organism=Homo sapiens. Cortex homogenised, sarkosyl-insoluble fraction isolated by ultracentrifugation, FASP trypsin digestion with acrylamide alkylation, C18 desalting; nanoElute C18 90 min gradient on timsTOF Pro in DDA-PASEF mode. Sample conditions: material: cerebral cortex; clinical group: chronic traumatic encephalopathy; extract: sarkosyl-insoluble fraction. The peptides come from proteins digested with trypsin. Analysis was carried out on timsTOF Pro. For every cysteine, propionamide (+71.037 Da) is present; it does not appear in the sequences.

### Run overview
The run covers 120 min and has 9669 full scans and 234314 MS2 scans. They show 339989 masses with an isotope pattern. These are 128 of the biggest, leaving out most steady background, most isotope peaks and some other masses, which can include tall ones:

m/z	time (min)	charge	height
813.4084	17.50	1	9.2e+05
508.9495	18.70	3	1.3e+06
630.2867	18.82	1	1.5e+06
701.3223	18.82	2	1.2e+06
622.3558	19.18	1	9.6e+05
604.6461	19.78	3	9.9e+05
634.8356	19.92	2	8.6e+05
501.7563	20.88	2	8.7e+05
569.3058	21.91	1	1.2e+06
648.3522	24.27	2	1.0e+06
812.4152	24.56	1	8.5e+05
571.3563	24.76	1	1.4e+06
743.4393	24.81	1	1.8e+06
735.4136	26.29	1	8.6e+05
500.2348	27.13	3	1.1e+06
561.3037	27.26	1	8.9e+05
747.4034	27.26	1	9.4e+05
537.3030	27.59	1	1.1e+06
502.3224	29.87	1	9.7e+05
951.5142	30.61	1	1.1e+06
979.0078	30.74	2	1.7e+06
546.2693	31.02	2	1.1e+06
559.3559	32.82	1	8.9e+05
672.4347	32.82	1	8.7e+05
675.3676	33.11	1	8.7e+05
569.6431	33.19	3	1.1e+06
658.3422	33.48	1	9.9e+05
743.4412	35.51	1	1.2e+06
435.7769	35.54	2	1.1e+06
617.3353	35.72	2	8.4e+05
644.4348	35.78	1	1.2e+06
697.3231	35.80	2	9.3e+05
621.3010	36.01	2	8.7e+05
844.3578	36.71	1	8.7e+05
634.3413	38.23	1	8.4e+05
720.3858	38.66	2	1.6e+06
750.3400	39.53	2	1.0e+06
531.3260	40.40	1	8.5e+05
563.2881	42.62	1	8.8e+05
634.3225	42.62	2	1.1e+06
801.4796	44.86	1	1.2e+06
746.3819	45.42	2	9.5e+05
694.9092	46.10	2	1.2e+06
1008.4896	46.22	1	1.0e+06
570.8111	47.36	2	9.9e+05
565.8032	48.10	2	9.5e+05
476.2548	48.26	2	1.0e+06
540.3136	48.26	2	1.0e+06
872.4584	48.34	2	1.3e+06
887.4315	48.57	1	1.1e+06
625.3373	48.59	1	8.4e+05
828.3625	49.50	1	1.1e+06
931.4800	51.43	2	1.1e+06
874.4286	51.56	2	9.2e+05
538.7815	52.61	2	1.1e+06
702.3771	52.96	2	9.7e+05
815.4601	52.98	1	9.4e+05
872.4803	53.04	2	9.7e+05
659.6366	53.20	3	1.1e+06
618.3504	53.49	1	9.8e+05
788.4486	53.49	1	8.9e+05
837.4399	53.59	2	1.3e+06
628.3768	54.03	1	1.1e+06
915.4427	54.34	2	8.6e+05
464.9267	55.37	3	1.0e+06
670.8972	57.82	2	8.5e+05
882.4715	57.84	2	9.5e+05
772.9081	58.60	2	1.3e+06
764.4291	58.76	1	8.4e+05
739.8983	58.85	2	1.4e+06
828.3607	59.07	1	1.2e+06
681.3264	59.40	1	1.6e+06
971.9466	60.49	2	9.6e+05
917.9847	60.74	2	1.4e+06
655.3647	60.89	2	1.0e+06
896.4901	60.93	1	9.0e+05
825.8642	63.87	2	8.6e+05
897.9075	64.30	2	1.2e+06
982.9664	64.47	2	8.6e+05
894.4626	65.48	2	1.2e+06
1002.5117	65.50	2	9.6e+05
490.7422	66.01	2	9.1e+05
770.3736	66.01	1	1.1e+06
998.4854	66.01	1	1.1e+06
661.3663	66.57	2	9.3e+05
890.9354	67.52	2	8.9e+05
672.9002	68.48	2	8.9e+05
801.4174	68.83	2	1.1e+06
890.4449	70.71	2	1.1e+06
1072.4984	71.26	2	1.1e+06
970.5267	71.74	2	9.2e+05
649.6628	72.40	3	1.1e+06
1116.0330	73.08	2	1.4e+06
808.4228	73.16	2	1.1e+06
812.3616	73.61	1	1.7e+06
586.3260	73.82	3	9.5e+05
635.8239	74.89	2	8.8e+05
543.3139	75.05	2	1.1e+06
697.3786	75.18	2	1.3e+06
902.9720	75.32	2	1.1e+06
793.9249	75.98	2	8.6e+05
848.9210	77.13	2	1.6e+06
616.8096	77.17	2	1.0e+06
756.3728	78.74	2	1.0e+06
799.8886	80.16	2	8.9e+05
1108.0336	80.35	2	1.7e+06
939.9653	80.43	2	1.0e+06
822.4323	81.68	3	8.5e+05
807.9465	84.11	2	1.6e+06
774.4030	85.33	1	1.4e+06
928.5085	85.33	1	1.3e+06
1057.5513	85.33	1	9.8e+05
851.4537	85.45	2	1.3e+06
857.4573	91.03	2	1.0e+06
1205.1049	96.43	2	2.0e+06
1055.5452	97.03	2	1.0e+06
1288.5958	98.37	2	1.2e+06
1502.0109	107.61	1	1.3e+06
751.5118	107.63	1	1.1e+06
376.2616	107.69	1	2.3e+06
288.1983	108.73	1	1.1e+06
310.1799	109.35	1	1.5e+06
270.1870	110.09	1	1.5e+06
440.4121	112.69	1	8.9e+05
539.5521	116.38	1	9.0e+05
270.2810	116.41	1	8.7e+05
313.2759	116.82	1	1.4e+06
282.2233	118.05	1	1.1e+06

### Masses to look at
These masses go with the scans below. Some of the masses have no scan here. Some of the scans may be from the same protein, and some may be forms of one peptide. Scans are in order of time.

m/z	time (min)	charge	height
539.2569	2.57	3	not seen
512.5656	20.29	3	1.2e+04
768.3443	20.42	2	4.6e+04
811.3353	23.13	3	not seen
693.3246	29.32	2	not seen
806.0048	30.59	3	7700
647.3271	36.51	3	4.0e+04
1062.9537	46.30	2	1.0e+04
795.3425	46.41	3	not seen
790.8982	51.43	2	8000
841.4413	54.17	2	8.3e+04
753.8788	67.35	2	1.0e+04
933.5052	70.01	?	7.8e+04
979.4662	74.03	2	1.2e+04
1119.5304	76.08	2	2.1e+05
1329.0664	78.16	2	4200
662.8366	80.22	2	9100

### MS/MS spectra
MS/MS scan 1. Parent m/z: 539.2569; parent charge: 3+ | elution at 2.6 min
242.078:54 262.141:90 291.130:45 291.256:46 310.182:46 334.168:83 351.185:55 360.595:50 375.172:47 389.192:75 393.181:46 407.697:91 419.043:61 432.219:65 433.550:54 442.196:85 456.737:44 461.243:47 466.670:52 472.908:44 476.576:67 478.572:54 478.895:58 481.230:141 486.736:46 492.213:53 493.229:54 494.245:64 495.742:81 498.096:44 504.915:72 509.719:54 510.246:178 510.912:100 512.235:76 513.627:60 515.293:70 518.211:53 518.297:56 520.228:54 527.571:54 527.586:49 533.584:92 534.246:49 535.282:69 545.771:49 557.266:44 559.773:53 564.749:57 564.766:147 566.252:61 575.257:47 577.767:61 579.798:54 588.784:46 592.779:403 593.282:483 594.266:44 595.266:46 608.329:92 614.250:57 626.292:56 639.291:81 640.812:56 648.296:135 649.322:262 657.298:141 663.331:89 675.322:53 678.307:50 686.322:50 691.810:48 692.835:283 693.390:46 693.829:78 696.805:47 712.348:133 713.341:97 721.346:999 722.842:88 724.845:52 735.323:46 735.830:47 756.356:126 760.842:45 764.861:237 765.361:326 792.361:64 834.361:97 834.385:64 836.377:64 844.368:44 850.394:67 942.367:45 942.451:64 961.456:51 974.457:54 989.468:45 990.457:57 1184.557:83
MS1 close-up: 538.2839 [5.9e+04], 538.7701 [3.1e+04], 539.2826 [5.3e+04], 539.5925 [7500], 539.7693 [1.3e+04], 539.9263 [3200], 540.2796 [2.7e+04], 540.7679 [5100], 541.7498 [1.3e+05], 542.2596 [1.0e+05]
Annotated peaks: 262.141 -> y2 | 375.172 -> y3-H2O | 393.181 -> y3 | 442.196 -> int PSQE | 481.230 -> y13 3+ | 486.736 -> y8-H2O 2+ | 495.742 -> y8 2+ | 510.246 -> y14 3+ | 533.584 -> parent-NH3 3+ | 592.779 -> y10 2+ | 593.282 -> y10 2+ 13C | 626.292 -> b7 | 640.812 -> y11-NH3 2+ | 649.322 -> y11 2+ | 692.835 -> y12 2+ | 712.348 -> y13-H2O 2+ | 721.346 -> y13 2+ | 735.323 -> b14 2+ | 735.830 -> b14 2+ 13C | 756.356 -> y14-NH3 2+ | 764.861 -> y14 2+ | 765.361 -> b8-NH3 | 834.361 -> y7 | 990.457 -> y8 | 1184.557 -> y10
ID: SSGSLGHRPSQEMDK
Conf.: 0.99
Source protein: Centrosomal protein of 170 kDa (CEP170, Q5SW79)

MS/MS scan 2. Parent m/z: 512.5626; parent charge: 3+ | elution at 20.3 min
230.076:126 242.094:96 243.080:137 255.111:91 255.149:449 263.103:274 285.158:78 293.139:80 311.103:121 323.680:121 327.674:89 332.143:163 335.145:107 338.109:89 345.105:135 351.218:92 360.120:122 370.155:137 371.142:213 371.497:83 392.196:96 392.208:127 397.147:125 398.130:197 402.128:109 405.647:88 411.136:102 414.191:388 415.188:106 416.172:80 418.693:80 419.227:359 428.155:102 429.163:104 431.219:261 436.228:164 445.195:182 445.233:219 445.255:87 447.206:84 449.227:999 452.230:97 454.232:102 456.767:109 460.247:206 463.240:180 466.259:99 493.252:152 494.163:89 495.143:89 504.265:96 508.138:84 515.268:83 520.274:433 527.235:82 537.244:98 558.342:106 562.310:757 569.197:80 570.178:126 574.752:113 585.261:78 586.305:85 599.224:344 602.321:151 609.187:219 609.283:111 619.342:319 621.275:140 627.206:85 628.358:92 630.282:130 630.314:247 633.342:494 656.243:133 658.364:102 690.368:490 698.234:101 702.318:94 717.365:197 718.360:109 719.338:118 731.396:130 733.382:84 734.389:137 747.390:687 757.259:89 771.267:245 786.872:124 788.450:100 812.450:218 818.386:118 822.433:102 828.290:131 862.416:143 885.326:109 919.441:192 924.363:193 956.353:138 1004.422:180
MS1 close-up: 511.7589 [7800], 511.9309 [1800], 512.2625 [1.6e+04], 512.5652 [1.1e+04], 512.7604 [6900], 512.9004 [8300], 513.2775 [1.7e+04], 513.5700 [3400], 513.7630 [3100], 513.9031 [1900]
Annotated peaks: 230.076 -> int GGD | 242.094 -> b2-H2O | 243.080 -> b2-NH3 | 255.149 -> y2 | 345.105 -> int GDGD | 370.155 -> b3-H2O | 371.142 -> b3-NH3 | 392.208 -> y3 | 428.155 -> b4-NH3 | 431.219 -> y4-H2O | 445.233 -> int LGHH | 449.227 -> y4 | 537.244 -> y12-H2O 2+ | 562.310 -> y5 | 574.752 -> y13 2+ | 599.224 -> b6-H2O | 630.282 -> y14-NH3 2+ | 633.342 -> y6 | 656.243 -> b7-H2O | 690.368 -> y7 | 747.390 -> y8 | 771.267 -> b8-H2O | 828.290 -> b9-H2O | 862.416 -> y9 | 885.326 -> b10-H2O | 919.441 -> y10 | 956.353 -> b11-H2O
ID: QMQGGDGDGGALGHHV
Conf.: 0.99
Source protein: Septin-2 (SEPTIN2, Q15019)

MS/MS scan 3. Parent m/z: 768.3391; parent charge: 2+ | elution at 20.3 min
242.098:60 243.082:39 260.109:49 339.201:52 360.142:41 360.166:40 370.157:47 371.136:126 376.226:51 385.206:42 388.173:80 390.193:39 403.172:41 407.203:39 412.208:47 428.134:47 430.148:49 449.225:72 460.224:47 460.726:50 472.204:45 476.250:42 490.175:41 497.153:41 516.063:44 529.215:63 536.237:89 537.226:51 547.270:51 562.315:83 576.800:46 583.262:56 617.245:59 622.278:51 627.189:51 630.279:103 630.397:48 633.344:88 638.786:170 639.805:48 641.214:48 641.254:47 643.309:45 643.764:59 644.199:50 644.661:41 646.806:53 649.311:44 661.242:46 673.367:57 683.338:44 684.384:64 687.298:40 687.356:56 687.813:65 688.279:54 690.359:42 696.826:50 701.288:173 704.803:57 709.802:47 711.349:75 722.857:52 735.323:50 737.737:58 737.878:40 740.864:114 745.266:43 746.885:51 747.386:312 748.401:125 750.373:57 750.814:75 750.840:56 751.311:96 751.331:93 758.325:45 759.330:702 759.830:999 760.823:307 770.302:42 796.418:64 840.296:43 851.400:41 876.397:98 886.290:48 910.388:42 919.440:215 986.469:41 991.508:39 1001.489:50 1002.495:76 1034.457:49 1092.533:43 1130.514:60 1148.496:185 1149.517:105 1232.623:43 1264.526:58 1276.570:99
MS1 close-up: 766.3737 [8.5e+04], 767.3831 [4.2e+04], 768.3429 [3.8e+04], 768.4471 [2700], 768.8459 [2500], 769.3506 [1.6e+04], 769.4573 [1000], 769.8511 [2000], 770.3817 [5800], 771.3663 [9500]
The same neutral mass as scan 2, in a different charge state and at about the same time. Recurring here: that scan's y4, y5, y6, y7, y8 and y10.
Annotated peaks: 242.098 -> b2-H2O | 243.082 -> b2-NH3 | 260.109 -> b2 | 360.166 -> a3 | 370.157 -> b3-H2O | 371.136 -> b3-NH3 | 449.225 -> y4 | 460.224 -> y10 2+ | 460.726 -> y10 2+ 13C | 562.315 -> y5 | 617.245 -> b6 | 630.279 -> y14-NH3 2+ | 633.344 -> y6 | 638.786 -> y14 2+ | 690.359 -> y7 | 701.288 -> b15-NH3 2+ | 709.802 -> b15 2+ | 747.386 -> y8 | 759.330 -> parent-H2O 2+ | 759.830 -> parent-NH3 2+ | 886.290 -> b10-NH3 | 919.440 -> y10 | 1034.457 -> y11 | 1130.514 -> y13-H2O | 1148.496 -> y13 | 1276.570 -> y14
ID: QMQGGDGDGGALGHHV
Conf.: 0.99
Source protein: Septin-2 (SEPTIN2, Q15019)

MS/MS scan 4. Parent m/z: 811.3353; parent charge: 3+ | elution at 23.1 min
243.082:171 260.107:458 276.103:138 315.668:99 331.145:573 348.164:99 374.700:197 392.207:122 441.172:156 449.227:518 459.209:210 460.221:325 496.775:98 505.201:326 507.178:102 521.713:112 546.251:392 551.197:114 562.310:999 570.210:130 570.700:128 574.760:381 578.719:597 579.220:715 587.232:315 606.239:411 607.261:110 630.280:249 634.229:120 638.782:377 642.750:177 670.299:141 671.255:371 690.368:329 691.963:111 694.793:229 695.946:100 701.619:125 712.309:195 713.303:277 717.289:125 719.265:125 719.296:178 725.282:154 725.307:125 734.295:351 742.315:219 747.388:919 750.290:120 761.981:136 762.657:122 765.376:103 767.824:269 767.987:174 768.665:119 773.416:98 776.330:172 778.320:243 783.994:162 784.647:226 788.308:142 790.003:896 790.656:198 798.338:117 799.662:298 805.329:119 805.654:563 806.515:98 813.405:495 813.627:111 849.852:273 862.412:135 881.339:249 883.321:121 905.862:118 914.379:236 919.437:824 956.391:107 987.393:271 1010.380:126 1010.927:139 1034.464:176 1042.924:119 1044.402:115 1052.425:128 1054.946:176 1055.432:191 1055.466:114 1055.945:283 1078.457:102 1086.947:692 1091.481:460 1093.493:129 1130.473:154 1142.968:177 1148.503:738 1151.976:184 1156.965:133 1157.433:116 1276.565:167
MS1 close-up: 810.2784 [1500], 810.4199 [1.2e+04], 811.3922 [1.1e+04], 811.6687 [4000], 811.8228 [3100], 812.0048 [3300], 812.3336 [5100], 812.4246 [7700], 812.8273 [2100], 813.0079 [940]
Compared with scan 2, this peptide measures about 896.32 Da heavier. Shared peaks include scan 2's y3, y4, y5, y7, y8, y9, y10 and y13 2+.
Annotated peaks: 243.082 -> b2-NH3 | 260.107 -> b2 | 276.103 -> int QM[Oxidation] | 331.145 -> b3 | 392.207 -> y3 | 449.227 -> y4 | 459.209 -> b4 | 460.221 -> y10 2+ | 546.251 -> y12 2+ | 551.197 -> int QM[Dioxidation]QM | 562.310 -> y5 | 574.760 -> y13 2+ | 630.280 -> y14-NH3 2+ | 638.782 -> y14 2+ | 690.368 -> y7 | 712.309 -> y15 2+ | 747.388 -> y8 | 750.290 -> b6 | 767.824 -> y16-NH3 2+ | 776.330 -> y16 2+ | 790.003 -> parent-CH4SO 3+ | 805.329 -> parent-H2O 3+ | 805.654 -> parent-NH3 3+ | 862.412 -> y9 | 881.339 -> b7 | 919.437 -> y10 | 987.393 -> y19 2+ | 1034.464 -> y11 | 1042.924 -> y20-NH3 2+ | 1054.946 -> y21-CH4SO 2+ | 1086.947 -> y21 2+ | 1091.481 -> y12 | 1148.503 -> y13 | 1276.565 -> y14
ID: MQAQM[Dioxidation]QMQM[Oxidation]QGGDGDGGALGHHV
Conf.: 0.75
Alternative assignments: MQAQMQM[Dioxidation]QM[Oxidation]QGGDGDGGALGHHV (0.10)
Source protein: Septin-2 (SEPTIN2, Q15019)

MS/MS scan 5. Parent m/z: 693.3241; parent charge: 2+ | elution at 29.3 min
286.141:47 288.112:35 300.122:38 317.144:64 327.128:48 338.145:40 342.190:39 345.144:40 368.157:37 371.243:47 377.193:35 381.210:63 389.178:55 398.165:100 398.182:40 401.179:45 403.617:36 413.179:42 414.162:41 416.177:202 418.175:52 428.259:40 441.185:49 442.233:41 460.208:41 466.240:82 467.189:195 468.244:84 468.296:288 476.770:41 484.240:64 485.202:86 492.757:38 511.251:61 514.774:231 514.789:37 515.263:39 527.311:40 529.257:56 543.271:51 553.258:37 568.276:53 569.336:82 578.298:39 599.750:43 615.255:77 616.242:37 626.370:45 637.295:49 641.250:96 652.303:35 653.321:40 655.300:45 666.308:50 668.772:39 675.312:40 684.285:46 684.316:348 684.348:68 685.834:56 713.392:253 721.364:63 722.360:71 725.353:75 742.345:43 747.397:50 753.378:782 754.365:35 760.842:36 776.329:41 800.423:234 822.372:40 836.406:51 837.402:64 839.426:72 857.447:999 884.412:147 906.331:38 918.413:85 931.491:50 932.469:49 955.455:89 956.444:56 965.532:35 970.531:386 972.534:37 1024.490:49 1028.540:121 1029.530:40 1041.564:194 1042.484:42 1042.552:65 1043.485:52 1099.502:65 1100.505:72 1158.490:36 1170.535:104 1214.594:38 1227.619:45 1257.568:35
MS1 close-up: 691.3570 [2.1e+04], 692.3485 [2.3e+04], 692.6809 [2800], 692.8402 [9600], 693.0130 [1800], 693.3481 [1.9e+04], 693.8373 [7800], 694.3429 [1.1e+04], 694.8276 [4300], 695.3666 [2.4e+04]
Annotated peaks: 286.141 -> int PTS | 327.128 -> b4-NH3 | 377.193 -> y7 2+ | 381.210 -> y3 | 413.179 -> b5-H2O | 414.162 -> b5-NH3 | 468.244 -> y4 | 485.202 -> b6-NH3 | 615.255 -> b7-H2O | 616.242 -> b7-NH3 | 684.316 -> parent-H2O 2+ | 753.378 -> y7 | 884.412 -> y8 | 918.413 -> b10 | 955.455 -> y9 | 1024.490 -> y10-H2O | 1042.484 -> y10 | 1043.485 -> y10 13C | 1099.502 -> y11 | 1100.505 -> y11 13C | 1170.535 -> y12 | 1257.568 -> y13
ID: QSAGSAMPTSSSFK
Conf.: 0.99
Source protein: Centrosomal protein of 170 kDa (CEP170, Q5SW79)

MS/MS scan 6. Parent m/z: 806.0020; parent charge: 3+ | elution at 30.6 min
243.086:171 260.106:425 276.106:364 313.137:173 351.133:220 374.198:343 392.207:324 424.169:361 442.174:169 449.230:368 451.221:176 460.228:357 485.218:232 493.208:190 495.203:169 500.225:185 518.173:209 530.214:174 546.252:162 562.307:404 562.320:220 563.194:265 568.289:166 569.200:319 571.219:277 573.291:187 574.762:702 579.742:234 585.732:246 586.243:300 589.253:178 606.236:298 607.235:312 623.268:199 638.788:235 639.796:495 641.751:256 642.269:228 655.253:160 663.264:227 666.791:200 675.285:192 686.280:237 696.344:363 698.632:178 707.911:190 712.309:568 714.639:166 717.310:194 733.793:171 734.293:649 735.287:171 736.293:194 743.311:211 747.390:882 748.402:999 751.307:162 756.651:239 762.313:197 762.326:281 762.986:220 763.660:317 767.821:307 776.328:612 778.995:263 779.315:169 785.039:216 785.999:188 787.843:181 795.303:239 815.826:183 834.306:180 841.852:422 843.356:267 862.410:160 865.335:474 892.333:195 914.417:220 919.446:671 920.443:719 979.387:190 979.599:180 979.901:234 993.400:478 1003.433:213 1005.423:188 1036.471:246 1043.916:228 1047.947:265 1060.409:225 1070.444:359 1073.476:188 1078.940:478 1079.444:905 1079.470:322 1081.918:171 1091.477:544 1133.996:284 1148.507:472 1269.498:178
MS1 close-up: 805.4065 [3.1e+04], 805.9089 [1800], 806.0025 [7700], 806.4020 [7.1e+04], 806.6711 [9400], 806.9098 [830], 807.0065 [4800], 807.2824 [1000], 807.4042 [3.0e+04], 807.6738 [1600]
Relative to scan 2, the neutral mass is about 880.32 Da heavier. Shared peaks include scan 2's y3, y4, y5, y8, y9, y10 and y13 2+.
Annotated peaks: 260.106 -> b2 | 313.137 -> b3-H2O | 374.198 -> y8 2+ | 392.207 -> y3 | 442.174 -> b4-NH3 | 449.230 -> y4 | 451.221 -> y10-H2O 2+ | 460.228 -> y10 2+ | 546.252 -> y12 2+ | 562.307 -> y5 | 574.762 -> y13 2+ | 606.236 -> b5 | 638.788 -> y14 2+ | 712.309 -> y15 2+ | 734.293 -> b6 | 747.390 -> y8 | 762.326 -> y22 3+ | 767.821 -> y16-NH3 2+ | 776.328 -> y16 2+ | 841.852 -> y17 2+ | 862.410 -> y9 | 865.335 -> b7 | 919.446 -> y10 | 920.443 -> y10 13C | 979.387 -> y19 2+ | 993.400 -> b8 | 1070.444 -> y21-NH3 2+ | 1073.476 -> y12-H2O | 1078.940 -> y21 2+ | 1079.444 -> y21 2+ 13C | 1091.477 -> y12 | 1133.996 -> y22-H2O 2+ | 1148.507 -> y13
ID: MQAQM[Oxidation]QMQM[Oxidation]QGGDGDGGALGHHV
Conf.: 0.98
Source protein: Septin-2 (SEPTIN2, Q15019)

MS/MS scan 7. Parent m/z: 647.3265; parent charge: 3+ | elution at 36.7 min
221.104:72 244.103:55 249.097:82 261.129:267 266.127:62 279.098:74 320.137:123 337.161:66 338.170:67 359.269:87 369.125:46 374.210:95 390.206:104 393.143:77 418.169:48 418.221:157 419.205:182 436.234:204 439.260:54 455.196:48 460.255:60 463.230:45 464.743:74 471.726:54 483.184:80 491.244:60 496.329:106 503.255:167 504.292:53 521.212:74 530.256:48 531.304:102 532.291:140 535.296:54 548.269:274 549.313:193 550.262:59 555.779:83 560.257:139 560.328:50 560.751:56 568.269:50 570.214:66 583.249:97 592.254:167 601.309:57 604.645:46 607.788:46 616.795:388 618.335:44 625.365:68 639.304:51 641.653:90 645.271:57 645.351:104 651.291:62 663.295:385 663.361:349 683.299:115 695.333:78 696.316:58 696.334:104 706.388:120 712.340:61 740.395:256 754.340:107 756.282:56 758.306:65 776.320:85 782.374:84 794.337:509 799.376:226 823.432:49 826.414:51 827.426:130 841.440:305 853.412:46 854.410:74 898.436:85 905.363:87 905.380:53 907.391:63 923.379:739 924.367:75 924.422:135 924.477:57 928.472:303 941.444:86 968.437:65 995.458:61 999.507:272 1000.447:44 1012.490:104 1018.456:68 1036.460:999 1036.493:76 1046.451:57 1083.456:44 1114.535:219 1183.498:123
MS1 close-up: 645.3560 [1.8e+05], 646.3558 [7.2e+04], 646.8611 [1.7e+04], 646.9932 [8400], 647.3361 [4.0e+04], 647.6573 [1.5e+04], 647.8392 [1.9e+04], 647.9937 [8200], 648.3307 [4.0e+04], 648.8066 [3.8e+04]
Annotated peaks: 249.097 -> b2-NH3 | 266.127 -> b2 | 320.137 -> b3-NH3 | 337.161 -> b3 | 359.269 -> y3 | 393.143 -> int NYD | 418.221 -> b4-H2O | 419.205 -> b4-NH3 | 436.234 -> b4 | 464.743 -> y8 2+ | 483.184 -> int TDEH | 491.244 -> y9-H2O 2+ | 496.329 -> y4 | 531.304 -> b5-H2O | 532.291 -> b5-NH3 | 549.313 -> b5 | 550.262 -> b10 2+ | 625.365 -> y5 | 639.304 -> y11 2+ | 641.653 -> parent-NH3 3+ | 645.351 -> b6-H2O | 663.361 -> b6 | 696.334 -> y12 2+ | 740.395 -> y6 | 823.432 -> y7-H2O | 826.414 -> b7 | 841.440 -> y7 | 924.422 -> b8-NH3 | 928.472 -> y8 | 941.444 -> b8 | 995.458 -> b9-NH3 | 999.507 -> y9 | 1012.490 -> b9 | 1114.535 -> y10
ID: QHAVINYDASTDEHLVK
Conf.: 0.99
Source protein: Centrosomal protein of 170 kDa (CEP170, Q5SW79)

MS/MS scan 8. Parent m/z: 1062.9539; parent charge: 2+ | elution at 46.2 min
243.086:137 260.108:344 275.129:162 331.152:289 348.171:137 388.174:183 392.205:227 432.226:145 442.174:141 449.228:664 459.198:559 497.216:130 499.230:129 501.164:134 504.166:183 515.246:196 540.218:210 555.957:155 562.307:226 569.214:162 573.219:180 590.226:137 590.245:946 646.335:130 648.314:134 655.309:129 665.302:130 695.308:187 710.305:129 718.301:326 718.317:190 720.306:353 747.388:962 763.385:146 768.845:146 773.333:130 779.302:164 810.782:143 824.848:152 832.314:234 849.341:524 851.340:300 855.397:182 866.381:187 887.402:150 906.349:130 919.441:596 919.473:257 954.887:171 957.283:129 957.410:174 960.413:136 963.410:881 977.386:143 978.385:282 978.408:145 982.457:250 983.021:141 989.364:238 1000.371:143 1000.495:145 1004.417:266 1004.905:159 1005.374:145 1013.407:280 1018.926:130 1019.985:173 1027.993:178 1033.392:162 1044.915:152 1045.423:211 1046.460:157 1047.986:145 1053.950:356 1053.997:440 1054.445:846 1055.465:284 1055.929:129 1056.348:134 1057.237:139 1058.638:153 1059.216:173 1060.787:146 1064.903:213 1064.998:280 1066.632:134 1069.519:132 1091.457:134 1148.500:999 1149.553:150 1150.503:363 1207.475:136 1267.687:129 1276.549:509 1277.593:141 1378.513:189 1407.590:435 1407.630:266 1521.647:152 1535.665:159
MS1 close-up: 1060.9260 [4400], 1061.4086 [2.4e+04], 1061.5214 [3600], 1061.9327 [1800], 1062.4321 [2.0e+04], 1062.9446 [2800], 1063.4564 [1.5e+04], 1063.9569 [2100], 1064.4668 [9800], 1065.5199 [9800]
Against scan 2, this peptide measures about 589.23 Da heavier. Shared peaks include that scan's y3, y4, y5, y8 and y10.
Annotated peaks: 260.108 -> int QM | 392.205 -> y3 | 442.174 -> b4-NH3 | 449.228 -> y4 | 459.198 -> b4 | 562.307 -> y5 | 573.219 -> b5-NH3 | 590.245 -> b5 | 695.308 -> y15-H2O 2+ | 718.301 -> b6 | 747.388 -> y8 | 824.848 -> y17-H2O 2+ | 832.314 -> b7-NH3 | 849.341 -> b7 | 919.441 -> y10 | 954.887 -> y19-NH3 2+ | 963.410 -> y19 2+ | 977.386 -> b8 | 1004.417 -> b20 2+ | 1018.926 -> y20-NH3 2+ | 1053.950 -> parent-H2O 2+ | 1054.445 -> parent-NH3 2+ | 1091.457 -> b10 | 1148.500 -> y13 | 1276.549 -> y14 | 1378.513 -> b13 | 1407.590 -> y15 | 1535.665 -> y16
ID: AQMQMQMQGGDGDGGALGHHV
Conf.: 0.99
Source protein: Septin-2 (SEPTIN2, Q15019)

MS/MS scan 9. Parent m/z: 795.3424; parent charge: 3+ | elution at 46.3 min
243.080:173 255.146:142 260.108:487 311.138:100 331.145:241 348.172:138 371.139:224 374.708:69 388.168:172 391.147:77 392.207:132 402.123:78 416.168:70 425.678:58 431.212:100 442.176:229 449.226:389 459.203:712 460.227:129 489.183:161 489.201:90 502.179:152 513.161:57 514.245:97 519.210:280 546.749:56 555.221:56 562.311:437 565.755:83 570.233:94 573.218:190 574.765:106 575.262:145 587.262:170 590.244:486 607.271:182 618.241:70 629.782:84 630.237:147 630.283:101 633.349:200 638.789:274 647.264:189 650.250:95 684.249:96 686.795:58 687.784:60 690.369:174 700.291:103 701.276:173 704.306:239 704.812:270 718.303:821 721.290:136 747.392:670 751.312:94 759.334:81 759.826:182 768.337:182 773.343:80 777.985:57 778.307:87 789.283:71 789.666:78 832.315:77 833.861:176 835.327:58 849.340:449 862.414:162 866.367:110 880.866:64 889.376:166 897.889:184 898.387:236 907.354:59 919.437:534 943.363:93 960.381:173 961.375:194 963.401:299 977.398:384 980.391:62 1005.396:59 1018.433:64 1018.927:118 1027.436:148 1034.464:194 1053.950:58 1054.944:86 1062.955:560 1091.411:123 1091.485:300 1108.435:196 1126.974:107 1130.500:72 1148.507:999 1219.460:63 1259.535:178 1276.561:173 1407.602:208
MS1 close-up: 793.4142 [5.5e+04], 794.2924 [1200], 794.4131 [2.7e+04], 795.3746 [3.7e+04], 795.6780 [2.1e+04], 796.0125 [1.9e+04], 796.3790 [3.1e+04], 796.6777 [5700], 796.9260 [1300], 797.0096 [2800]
Against scan 6, the neutral mass is about 31.98 Da lighter. Shared peaks include that scan's y8, y9, y10, y10 2+, y12, y13, y13 2+ and y14 2+. Moved by the same mass, divided by the ion's charge: scan 6's y19 2+ to 963.401, y21 2+ to 1062.955.
Annotated peaks: 243.080 -> b2-NH3 | 255.146 -> y2 | 260.108 -> b2 | 331.145 -> b3 | 388.168 -> int QMQ | 391.147 -> int MQM | 392.207 -> y3 | 431.212 -> y4-H2O | 442.176 -> b4-NH3 | 449.226 -> y4 | 459.203 -> b4 | 460.227 -> y10 2+ | 562.311 -> y5 | 565.755 -> y13-H2O 2+ | 573.218 -> b5-NH3 | 574.765 -> y13 2+ | 575.262 -> y13 2+ 13C | 590.244 -> b5 | 629.782 -> y14-H2O 2+ | 630.283 -> y14-NH3 2+ | 633.349 -> y6 | 638.789 -> y14 2+ | 690.369 -> y7 | 700.291 -> b6-H2O | 701.276 -> b6-NH3 | 704.306 -> y15 2+ | 704.812 -> y15 2+ 13C | 718.303 -> b6 | 747.392 -> y8 | 759.334 -> y16-H2O 2+ | 759.826 -> y16-NH3 2+ | 768.337 -> y16 2+ | 789.666 -> parent-NH3 3+ | 832.315 -> b7-NH3 | 833.861 -> y17 2+ | 849.340 -> b7 | 862.414 -> y9 | 889.376 -> y18-NH3 2+ | 897.889 -> y18 2+ | 898.387 -> y18 2+ 13C | 919.437 -> y10 | 960.381 -> b8-NH3 | 963.401 -> y19 2+ | 977.398 -> b8 | 1018.433 -> y20-H2O 2+ | 1018.927 -> y20-NH3 2+ | 1027.436 -> y20 2+ | 1034.464 -> y11 | 1053.950 -> y21-H2O 2+ | 1062.955 -> y21 2+ | 1091.411 -> b9-NH3 | 1091.485 -> y12 | 1108.435 -> b9 | 1126.974 -> y22 2+ | 1130.500 -> y13-H2O | 1148.507 -> y13 | 1219.460 -> b10-NH3 | 1259.535 -> y14-NH3 | 1276.561 -> y14 | 1407.602 -> y15
ID: MQAQMQMQMQGGDGDGGALGHHV
Conf.: 0.99
Source protein: Septin-2 (SEPTIN2, Q15019)

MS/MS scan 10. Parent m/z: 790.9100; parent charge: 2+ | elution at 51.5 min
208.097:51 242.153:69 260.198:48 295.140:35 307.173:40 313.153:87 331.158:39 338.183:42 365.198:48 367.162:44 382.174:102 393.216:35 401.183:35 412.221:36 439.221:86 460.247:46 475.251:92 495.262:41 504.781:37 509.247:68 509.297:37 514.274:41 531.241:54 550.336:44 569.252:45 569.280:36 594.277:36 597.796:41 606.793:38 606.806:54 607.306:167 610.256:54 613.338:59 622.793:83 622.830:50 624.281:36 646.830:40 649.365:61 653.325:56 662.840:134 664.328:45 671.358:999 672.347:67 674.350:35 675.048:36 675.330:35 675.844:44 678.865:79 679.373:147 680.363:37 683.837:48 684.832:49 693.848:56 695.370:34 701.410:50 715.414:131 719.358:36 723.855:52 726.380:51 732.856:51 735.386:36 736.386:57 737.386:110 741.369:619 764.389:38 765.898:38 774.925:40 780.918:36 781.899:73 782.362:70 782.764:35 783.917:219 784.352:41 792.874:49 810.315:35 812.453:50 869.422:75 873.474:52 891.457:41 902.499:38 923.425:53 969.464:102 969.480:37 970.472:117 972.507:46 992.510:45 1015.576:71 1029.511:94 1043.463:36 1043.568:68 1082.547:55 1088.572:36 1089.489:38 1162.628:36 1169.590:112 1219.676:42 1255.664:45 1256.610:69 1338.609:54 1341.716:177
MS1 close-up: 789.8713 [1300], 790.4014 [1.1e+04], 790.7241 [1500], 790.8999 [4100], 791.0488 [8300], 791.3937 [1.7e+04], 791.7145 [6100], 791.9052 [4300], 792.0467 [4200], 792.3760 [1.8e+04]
Annotated peaks: 295.140 -> int PQS-H2O | 307.173 -> b3-H2O | 313.153 -> int PQS | 412.221 -> b4 | 439.221 -> y3 | 680.363 -> y5 | 683.837 -> y12-H2O 2+ | 695.370 -> b7-H2O | 732.856 -> y13-NH3 2+ | 737.386 -> y6 | 741.369 -> y13 2+ | 781.899 -> parent-H2O 2+ | 969.464 -> y8 | 970.472 -> y8 13C | 1029.511 -> b10 | 1082.547 -> y9 | 1169.590 -> y10 | 1256.610 -> y11
ID: VPQSSLTMGQLYEK
Conf.: 0.99
Source protein: Gamma-aminobutyric acid receptor-associated protein-like 2 (GABARAPL2, P60520)

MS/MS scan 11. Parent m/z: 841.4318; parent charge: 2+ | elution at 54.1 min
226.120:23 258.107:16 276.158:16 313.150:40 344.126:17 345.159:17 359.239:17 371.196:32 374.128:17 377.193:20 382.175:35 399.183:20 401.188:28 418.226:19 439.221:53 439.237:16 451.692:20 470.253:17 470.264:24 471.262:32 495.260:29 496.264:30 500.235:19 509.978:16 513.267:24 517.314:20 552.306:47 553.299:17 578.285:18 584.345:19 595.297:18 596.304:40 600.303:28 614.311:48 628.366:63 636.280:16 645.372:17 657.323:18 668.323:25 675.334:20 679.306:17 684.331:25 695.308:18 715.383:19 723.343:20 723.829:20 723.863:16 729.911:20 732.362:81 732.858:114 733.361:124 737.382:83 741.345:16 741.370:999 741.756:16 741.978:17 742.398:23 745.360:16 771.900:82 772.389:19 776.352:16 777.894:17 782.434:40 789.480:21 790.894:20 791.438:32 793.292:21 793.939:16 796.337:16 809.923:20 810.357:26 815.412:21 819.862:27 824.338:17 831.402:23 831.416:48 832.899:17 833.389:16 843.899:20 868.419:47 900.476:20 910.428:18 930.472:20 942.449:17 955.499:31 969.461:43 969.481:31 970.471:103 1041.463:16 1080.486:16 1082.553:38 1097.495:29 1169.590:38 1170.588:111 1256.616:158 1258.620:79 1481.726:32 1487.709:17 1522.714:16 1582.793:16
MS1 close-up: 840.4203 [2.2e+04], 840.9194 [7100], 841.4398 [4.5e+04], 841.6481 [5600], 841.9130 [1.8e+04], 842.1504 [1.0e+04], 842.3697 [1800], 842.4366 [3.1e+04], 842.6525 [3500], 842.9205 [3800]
Against scan 10, this peptide measures about 101.04 Da heavier. Shared peaks include scan 10's y3, y6, y8, y9, y10, y11 and y13 2+. Moved by the same mass: scan 10's b4 to 513.267 (b5 here).
Annotated peaks: 226.120 -> int PQ | 276.158 -> y2 | 313.150 -> int PQS | 439.221 -> y3 | 495.260 -> b5-H2O | 513.267 -> b5 | 552.306 -> y4 | 600.303 -> b6 | 614.311 -> int PQSSLT | 684.331 -> y12-NH3 2+ | 732.362 -> y13-H2O 2+ | 732.858 -> y13-NH3 2+ | 733.361 -> y13-NH3 2+ 13C | 737.382 -> y6 | 741.370 -> y13 2+ | 790.894 -> y14 2+ | 832.899 -> parent-NH3 2+ | 868.419 -> y7 | 969.461 -> y8 | 1082.553 -> y9 | 1169.590 -> y10 | 1256.616 -> y11 | 1481.726 -> y13
ID: TVPQSSLTMGQLYEK
Conf.: 0.99
Source protein: Gamma-aminobutyric acid receptor-associated protein-like 2 (GABARAPL2, P60520)

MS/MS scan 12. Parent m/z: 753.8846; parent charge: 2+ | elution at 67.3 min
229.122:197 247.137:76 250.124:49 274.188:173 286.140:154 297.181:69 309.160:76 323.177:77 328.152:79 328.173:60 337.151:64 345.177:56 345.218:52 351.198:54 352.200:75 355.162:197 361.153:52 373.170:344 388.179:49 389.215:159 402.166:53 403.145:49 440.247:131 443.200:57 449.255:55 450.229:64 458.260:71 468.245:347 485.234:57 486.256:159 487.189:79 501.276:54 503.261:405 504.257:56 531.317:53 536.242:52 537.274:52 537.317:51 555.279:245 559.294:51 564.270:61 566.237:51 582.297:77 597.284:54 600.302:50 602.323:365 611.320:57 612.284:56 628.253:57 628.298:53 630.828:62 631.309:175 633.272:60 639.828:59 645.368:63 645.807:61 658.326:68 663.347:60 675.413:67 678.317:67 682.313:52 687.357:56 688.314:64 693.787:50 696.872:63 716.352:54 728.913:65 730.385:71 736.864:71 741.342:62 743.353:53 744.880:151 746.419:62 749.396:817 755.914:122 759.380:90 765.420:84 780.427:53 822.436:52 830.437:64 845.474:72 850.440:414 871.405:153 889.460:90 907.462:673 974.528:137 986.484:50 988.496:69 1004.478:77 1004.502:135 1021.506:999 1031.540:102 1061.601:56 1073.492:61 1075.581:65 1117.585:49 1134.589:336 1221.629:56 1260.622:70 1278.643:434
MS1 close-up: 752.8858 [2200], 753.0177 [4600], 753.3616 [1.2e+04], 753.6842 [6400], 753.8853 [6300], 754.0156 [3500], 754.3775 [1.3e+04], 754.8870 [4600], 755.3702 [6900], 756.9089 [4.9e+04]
Annotated peaks: 229.122 -> b2 | 274.188 -> y2 | 286.140 -> b3 | 345.177 -> a4 | 355.162 -> b4-H2O | 373.170 -> b4 | 389.215 -> y3 | 458.260 -> a5 | 468.245 -> b5-H2O | 486.256 -> b5 | 503.261 -> y4 | 559.294 -> y10-NH3 2+ | 582.297 -> b6-H2O | 600.302 -> b6 | 602.323 -> y5 | 611.320 -> y11 2+ | 630.828 -> y12-H2O 2+ | 631.309 -> y12-NH3 2+ | 639.828 -> y12 2+ | 687.357 -> y13-H2O 2+ | 741.342 -> b8-NH3 | 744.880 -> parent-H2O 2+ | 749.396 -> y6 | 850.440 -> y7 | 889.460 -> y8-H2O | 907.462 -> y8 | 986.484 -> b10-H2O | 1004.478 -> y9-NH3 | 1004.502 -> b10 | 1021.506 -> y9 | 1134.589 -> y10 | 1221.629 -> y11 | 1260.622 -> y12-H2O | 1278.643 -> y12
ID: DLGSLNGTFVNDVR
Conf.: 0.99
Source protein: Centrosomal protein of 170 kDa (CEP170, Q5SW79)

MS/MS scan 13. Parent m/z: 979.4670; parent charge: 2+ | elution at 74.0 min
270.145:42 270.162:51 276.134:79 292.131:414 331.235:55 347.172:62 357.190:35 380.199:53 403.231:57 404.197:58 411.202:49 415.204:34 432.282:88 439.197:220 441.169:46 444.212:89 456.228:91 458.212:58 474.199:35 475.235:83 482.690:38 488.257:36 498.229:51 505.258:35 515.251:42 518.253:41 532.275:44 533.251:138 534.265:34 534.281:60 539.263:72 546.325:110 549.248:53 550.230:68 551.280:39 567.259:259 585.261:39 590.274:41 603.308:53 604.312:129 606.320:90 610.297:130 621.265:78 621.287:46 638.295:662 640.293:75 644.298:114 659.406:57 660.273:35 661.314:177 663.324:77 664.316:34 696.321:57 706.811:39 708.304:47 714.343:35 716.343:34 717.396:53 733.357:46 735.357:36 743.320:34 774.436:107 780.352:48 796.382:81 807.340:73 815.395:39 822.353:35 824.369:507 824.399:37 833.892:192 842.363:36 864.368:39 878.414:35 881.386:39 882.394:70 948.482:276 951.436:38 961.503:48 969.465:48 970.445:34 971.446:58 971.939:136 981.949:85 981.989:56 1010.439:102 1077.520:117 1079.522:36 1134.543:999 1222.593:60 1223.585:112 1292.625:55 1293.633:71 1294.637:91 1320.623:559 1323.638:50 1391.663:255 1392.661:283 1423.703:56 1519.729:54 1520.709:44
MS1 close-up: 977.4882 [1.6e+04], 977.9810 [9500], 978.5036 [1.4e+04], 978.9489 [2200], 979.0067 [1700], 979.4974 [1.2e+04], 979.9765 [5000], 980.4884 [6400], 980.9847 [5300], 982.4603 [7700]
Annotated peaks: 276.134 -> int QF | 292.131 -> b2 | 331.235 -> y3 | 347.172 -> int FQA | 411.202 -> a3 | 432.282 -> y4 | 439.197 -> b3 | 444.212 -> int DLNT | 533.251 -> int FQAW | 539.263 -> y9 2+ | 546.325 -> y5 | 549.248 -> b4-H2O | 550.230 -> b4-NH3 | 567.259 -> b4 | 610.297 -> a5 | 621.265 -> b5-NH3 | 638.295 -> b5 | 659.406 -> y6 | 774.436 -> y7 | 796.382 -> a6 | 807.340 -> b6-NH3 | 824.369 -> b6 | 833.892 -> y14 2+ | 864.368 -> b7-NH3 | 881.386 -> b7 | 948.482 -> y8 | 970.445 -> parent-H2O 2+ | 1010.439 -> b8 | 1077.520 -> y9 | 1134.543 -> y10 | 1320.623 -> y11 | 1391.663 -> y12 | 1392.661 -> y12 13C | 1519.729 -> y13
ID: YQFQAWGECDLNTALK
Conf.: 0.99
Source protein: Pleiotrophin (PTN, P21246)

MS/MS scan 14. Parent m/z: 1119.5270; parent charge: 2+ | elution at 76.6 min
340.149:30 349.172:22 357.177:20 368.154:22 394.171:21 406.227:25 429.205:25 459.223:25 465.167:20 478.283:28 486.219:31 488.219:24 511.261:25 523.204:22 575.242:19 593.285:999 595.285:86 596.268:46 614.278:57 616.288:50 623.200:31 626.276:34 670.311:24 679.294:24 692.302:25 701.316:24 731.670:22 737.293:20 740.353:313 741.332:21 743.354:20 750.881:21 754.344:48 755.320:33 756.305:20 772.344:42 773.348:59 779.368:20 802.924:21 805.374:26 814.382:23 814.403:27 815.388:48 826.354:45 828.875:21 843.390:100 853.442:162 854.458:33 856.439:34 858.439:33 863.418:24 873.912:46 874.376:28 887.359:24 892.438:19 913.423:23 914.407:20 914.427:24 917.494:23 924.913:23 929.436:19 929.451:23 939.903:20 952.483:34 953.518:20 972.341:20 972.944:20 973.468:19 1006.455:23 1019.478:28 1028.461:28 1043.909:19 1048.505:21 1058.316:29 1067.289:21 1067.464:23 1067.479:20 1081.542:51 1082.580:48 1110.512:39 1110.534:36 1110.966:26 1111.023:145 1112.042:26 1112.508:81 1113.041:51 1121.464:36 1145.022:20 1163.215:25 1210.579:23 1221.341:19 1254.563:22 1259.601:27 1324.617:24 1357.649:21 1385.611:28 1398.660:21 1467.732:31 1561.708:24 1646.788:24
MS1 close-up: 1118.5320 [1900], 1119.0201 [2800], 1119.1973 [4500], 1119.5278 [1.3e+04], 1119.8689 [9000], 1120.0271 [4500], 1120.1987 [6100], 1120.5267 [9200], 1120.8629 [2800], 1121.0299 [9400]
Annotated peaks: 340.149 -> b3-NH3 | 349.172 -> y2 | 357.177 -> b3 | 486.219 -> b4 | 593.285 -> y4 | 596.268 -> b5-H2O | 614.278 -> b5 | 701.316 -> b6 | 740.353 -> y5 | 754.344 -> b7-H2O | 755.320 -> b7-NH3 | 772.344 -> b7 | 815.388 -> a8 | 826.354 -> b8-NH3 | 843.390 -> b8 | 853.442 -> y6 | 914.427 -> b9 | 1028.461 -> b10 | 1081.542 -> y8 | 1110.534 -> parent-H2O 2+ | 1111.023 -> parent-NH3 2+ | 1210.579 -> y9 | 1324.617 -> y10 | 1385.611 -> b13
ID: QVEEQSAAANEEVLFPFCR
Conf.: 0.99
Source protein: Centrosomal protein of 170 kDa (CEP170, Q5SW79)

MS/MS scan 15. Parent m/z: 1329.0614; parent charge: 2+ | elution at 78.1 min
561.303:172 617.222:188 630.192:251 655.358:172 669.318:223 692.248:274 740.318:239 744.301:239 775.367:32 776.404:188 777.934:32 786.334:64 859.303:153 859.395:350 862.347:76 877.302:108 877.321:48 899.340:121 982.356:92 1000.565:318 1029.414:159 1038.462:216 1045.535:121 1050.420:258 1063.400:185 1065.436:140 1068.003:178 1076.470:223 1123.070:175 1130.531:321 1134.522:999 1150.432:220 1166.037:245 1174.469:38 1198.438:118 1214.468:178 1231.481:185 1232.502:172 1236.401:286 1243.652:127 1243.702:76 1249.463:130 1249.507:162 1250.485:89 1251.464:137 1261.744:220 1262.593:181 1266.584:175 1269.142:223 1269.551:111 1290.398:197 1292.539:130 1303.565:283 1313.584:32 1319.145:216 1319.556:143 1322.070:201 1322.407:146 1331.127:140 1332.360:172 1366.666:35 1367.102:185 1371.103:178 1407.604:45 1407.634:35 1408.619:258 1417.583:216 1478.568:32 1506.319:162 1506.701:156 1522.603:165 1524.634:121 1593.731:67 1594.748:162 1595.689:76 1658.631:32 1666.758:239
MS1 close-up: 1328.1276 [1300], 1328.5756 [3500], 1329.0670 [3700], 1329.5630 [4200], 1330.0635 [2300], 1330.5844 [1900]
Annotated peaks: 859.303 -> b7-H2O | 877.321 -> b7 | 1038.462 -> y18-H2O 2+ | 1063.400 -> b8 | 1134.522 -> y11 | 1150.432 -> b9 | 1231.481 -> b10-H2O | 1249.507 -> b10 | 1319.556 -> parent-H2O 2+ | 1407.634 -> y13 | 1506.701 -> y14 | 1522.603 -> b12 | 1593.731 -> y15 | 1594.748 -> y15 13C
ID: SDCGEWQWSVCVPTSGDCGLGTR with an M+1 precursor
Conf.: 0.35
Source protein: Pleiotrophin (PTN, P21246), if the peptide is right

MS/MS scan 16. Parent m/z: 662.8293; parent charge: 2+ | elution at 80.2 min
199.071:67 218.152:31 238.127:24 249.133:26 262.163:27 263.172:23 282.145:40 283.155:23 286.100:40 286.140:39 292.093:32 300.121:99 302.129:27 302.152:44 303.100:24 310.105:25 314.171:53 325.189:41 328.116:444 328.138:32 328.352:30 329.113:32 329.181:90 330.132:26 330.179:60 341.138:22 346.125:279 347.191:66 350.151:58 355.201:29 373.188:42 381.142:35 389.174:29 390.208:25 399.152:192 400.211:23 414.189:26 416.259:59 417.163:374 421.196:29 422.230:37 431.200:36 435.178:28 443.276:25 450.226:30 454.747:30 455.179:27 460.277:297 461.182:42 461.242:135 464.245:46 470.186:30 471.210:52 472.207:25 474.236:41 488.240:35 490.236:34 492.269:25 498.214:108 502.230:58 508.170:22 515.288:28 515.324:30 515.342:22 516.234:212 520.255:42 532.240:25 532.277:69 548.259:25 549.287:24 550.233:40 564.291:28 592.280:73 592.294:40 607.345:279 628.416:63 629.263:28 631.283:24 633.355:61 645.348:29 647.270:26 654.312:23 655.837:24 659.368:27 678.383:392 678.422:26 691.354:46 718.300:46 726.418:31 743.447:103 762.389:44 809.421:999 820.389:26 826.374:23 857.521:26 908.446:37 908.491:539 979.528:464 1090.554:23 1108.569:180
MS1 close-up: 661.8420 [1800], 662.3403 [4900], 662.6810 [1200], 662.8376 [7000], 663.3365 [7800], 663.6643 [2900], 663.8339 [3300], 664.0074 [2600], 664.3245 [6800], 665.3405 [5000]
Annotated peaks: 199.071 -> b2-H2O | 218.152 -> y2 | 302.152 -> int AVM | 314.171 -> int LEA | 328.116 -> b3-H2O | 329.181 -> y3-H2O | 346.125 -> b3 | 347.191 -> y3 | 350.151 -> int MAF | 373.188 -> int AVMA | 399.152 -> b4-H2O | 417.163 -> b4 | 454.747 -> y8 2+ | 460.277 -> y4 | 461.242 -> int AFLE | 498.214 -> b5-H2O | 516.234 -> b5 | 607.345 -> y5 | 629.263 -> b6-H2O | 647.270 -> b6 | 654.312 -> parent-NH3 2+ | 678.383 -> y6 | 718.300 -> b7 | 809.421 -> y7 | 908.491 -> y8 | 979.528 -> y9 | 1090.554 -> y10-H2O | 1108.569 -> y10
ID: DTEAVMAFLEAK
Conf.: 0.99
Source protein: Centrosomal protein of 170 kDa (CEP170, Q5SW79)

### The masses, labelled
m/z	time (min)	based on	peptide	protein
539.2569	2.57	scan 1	SSGSLGHRPSQEMDK	CEP170
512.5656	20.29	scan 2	QMQGGDGDGGALGHHV	SEPTIN2
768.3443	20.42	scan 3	QMQGGDGDGGALGHHV	SEPTIN2
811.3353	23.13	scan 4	MQAQM[Dioxidation]QMQM[Oxidation]QGGDGDGGALGHHV (site uncertain)	SEPTIN2
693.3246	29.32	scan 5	QSAGSAMPTSSSFK	CEP170
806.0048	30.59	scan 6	MQAQM[Oxidation]QMQM[Oxidation]QGGDGDGGALGHHV	SEPTIN2
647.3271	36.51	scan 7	QHAVINYDASTDEHLVK	CEP170
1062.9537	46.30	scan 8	AQMQMQMQGGDGDGGALGHHV	SEPTIN2
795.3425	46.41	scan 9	MQAQMQMQMQGGDGDGGALGHHV	SEPTIN2
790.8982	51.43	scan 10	VPQSSLTMGQLYEK	GABARAPL2
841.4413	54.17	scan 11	TVPQSSLTMGQLYEK	GABARAPL2
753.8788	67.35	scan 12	DLGSLNGTFVNDVR	CEP170
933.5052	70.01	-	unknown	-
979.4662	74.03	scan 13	YQFQAWGECDLNTALK	PTN
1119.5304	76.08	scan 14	QVEEQSAAANEEVLFPFCR	CEP170
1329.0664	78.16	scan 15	SDCGEWQWSVCVPTSGDCGLGTR with an M+1 precursor (only a guess)	PTN, if the peptide is right
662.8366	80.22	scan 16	DTEAVMAFLEAK	CEP170

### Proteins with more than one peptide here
- Scans 1, 5, 7, 12, 14 and 16: 6 peptides of Centrosomal protein of 170 kDa (CEP170, Q5SW79). These scans cover residues 42-72, 218-236, 463-477, 896-907 and 1269-1282 of its 1584 residues.
- Scans 2, 3, 4, 6, 8 and 9: 3 peptides of Septin-2 (SEPTIN2, Q15019). These scans cover residues 339-361 of its 361 residues.
- Scans 10 and 11: 2 peptides of Gamma-aminobutyric acid receptor-associated protein-like 2 (GABARAPL2, P60520). These scans cover residues 83-97 of its 117 residues.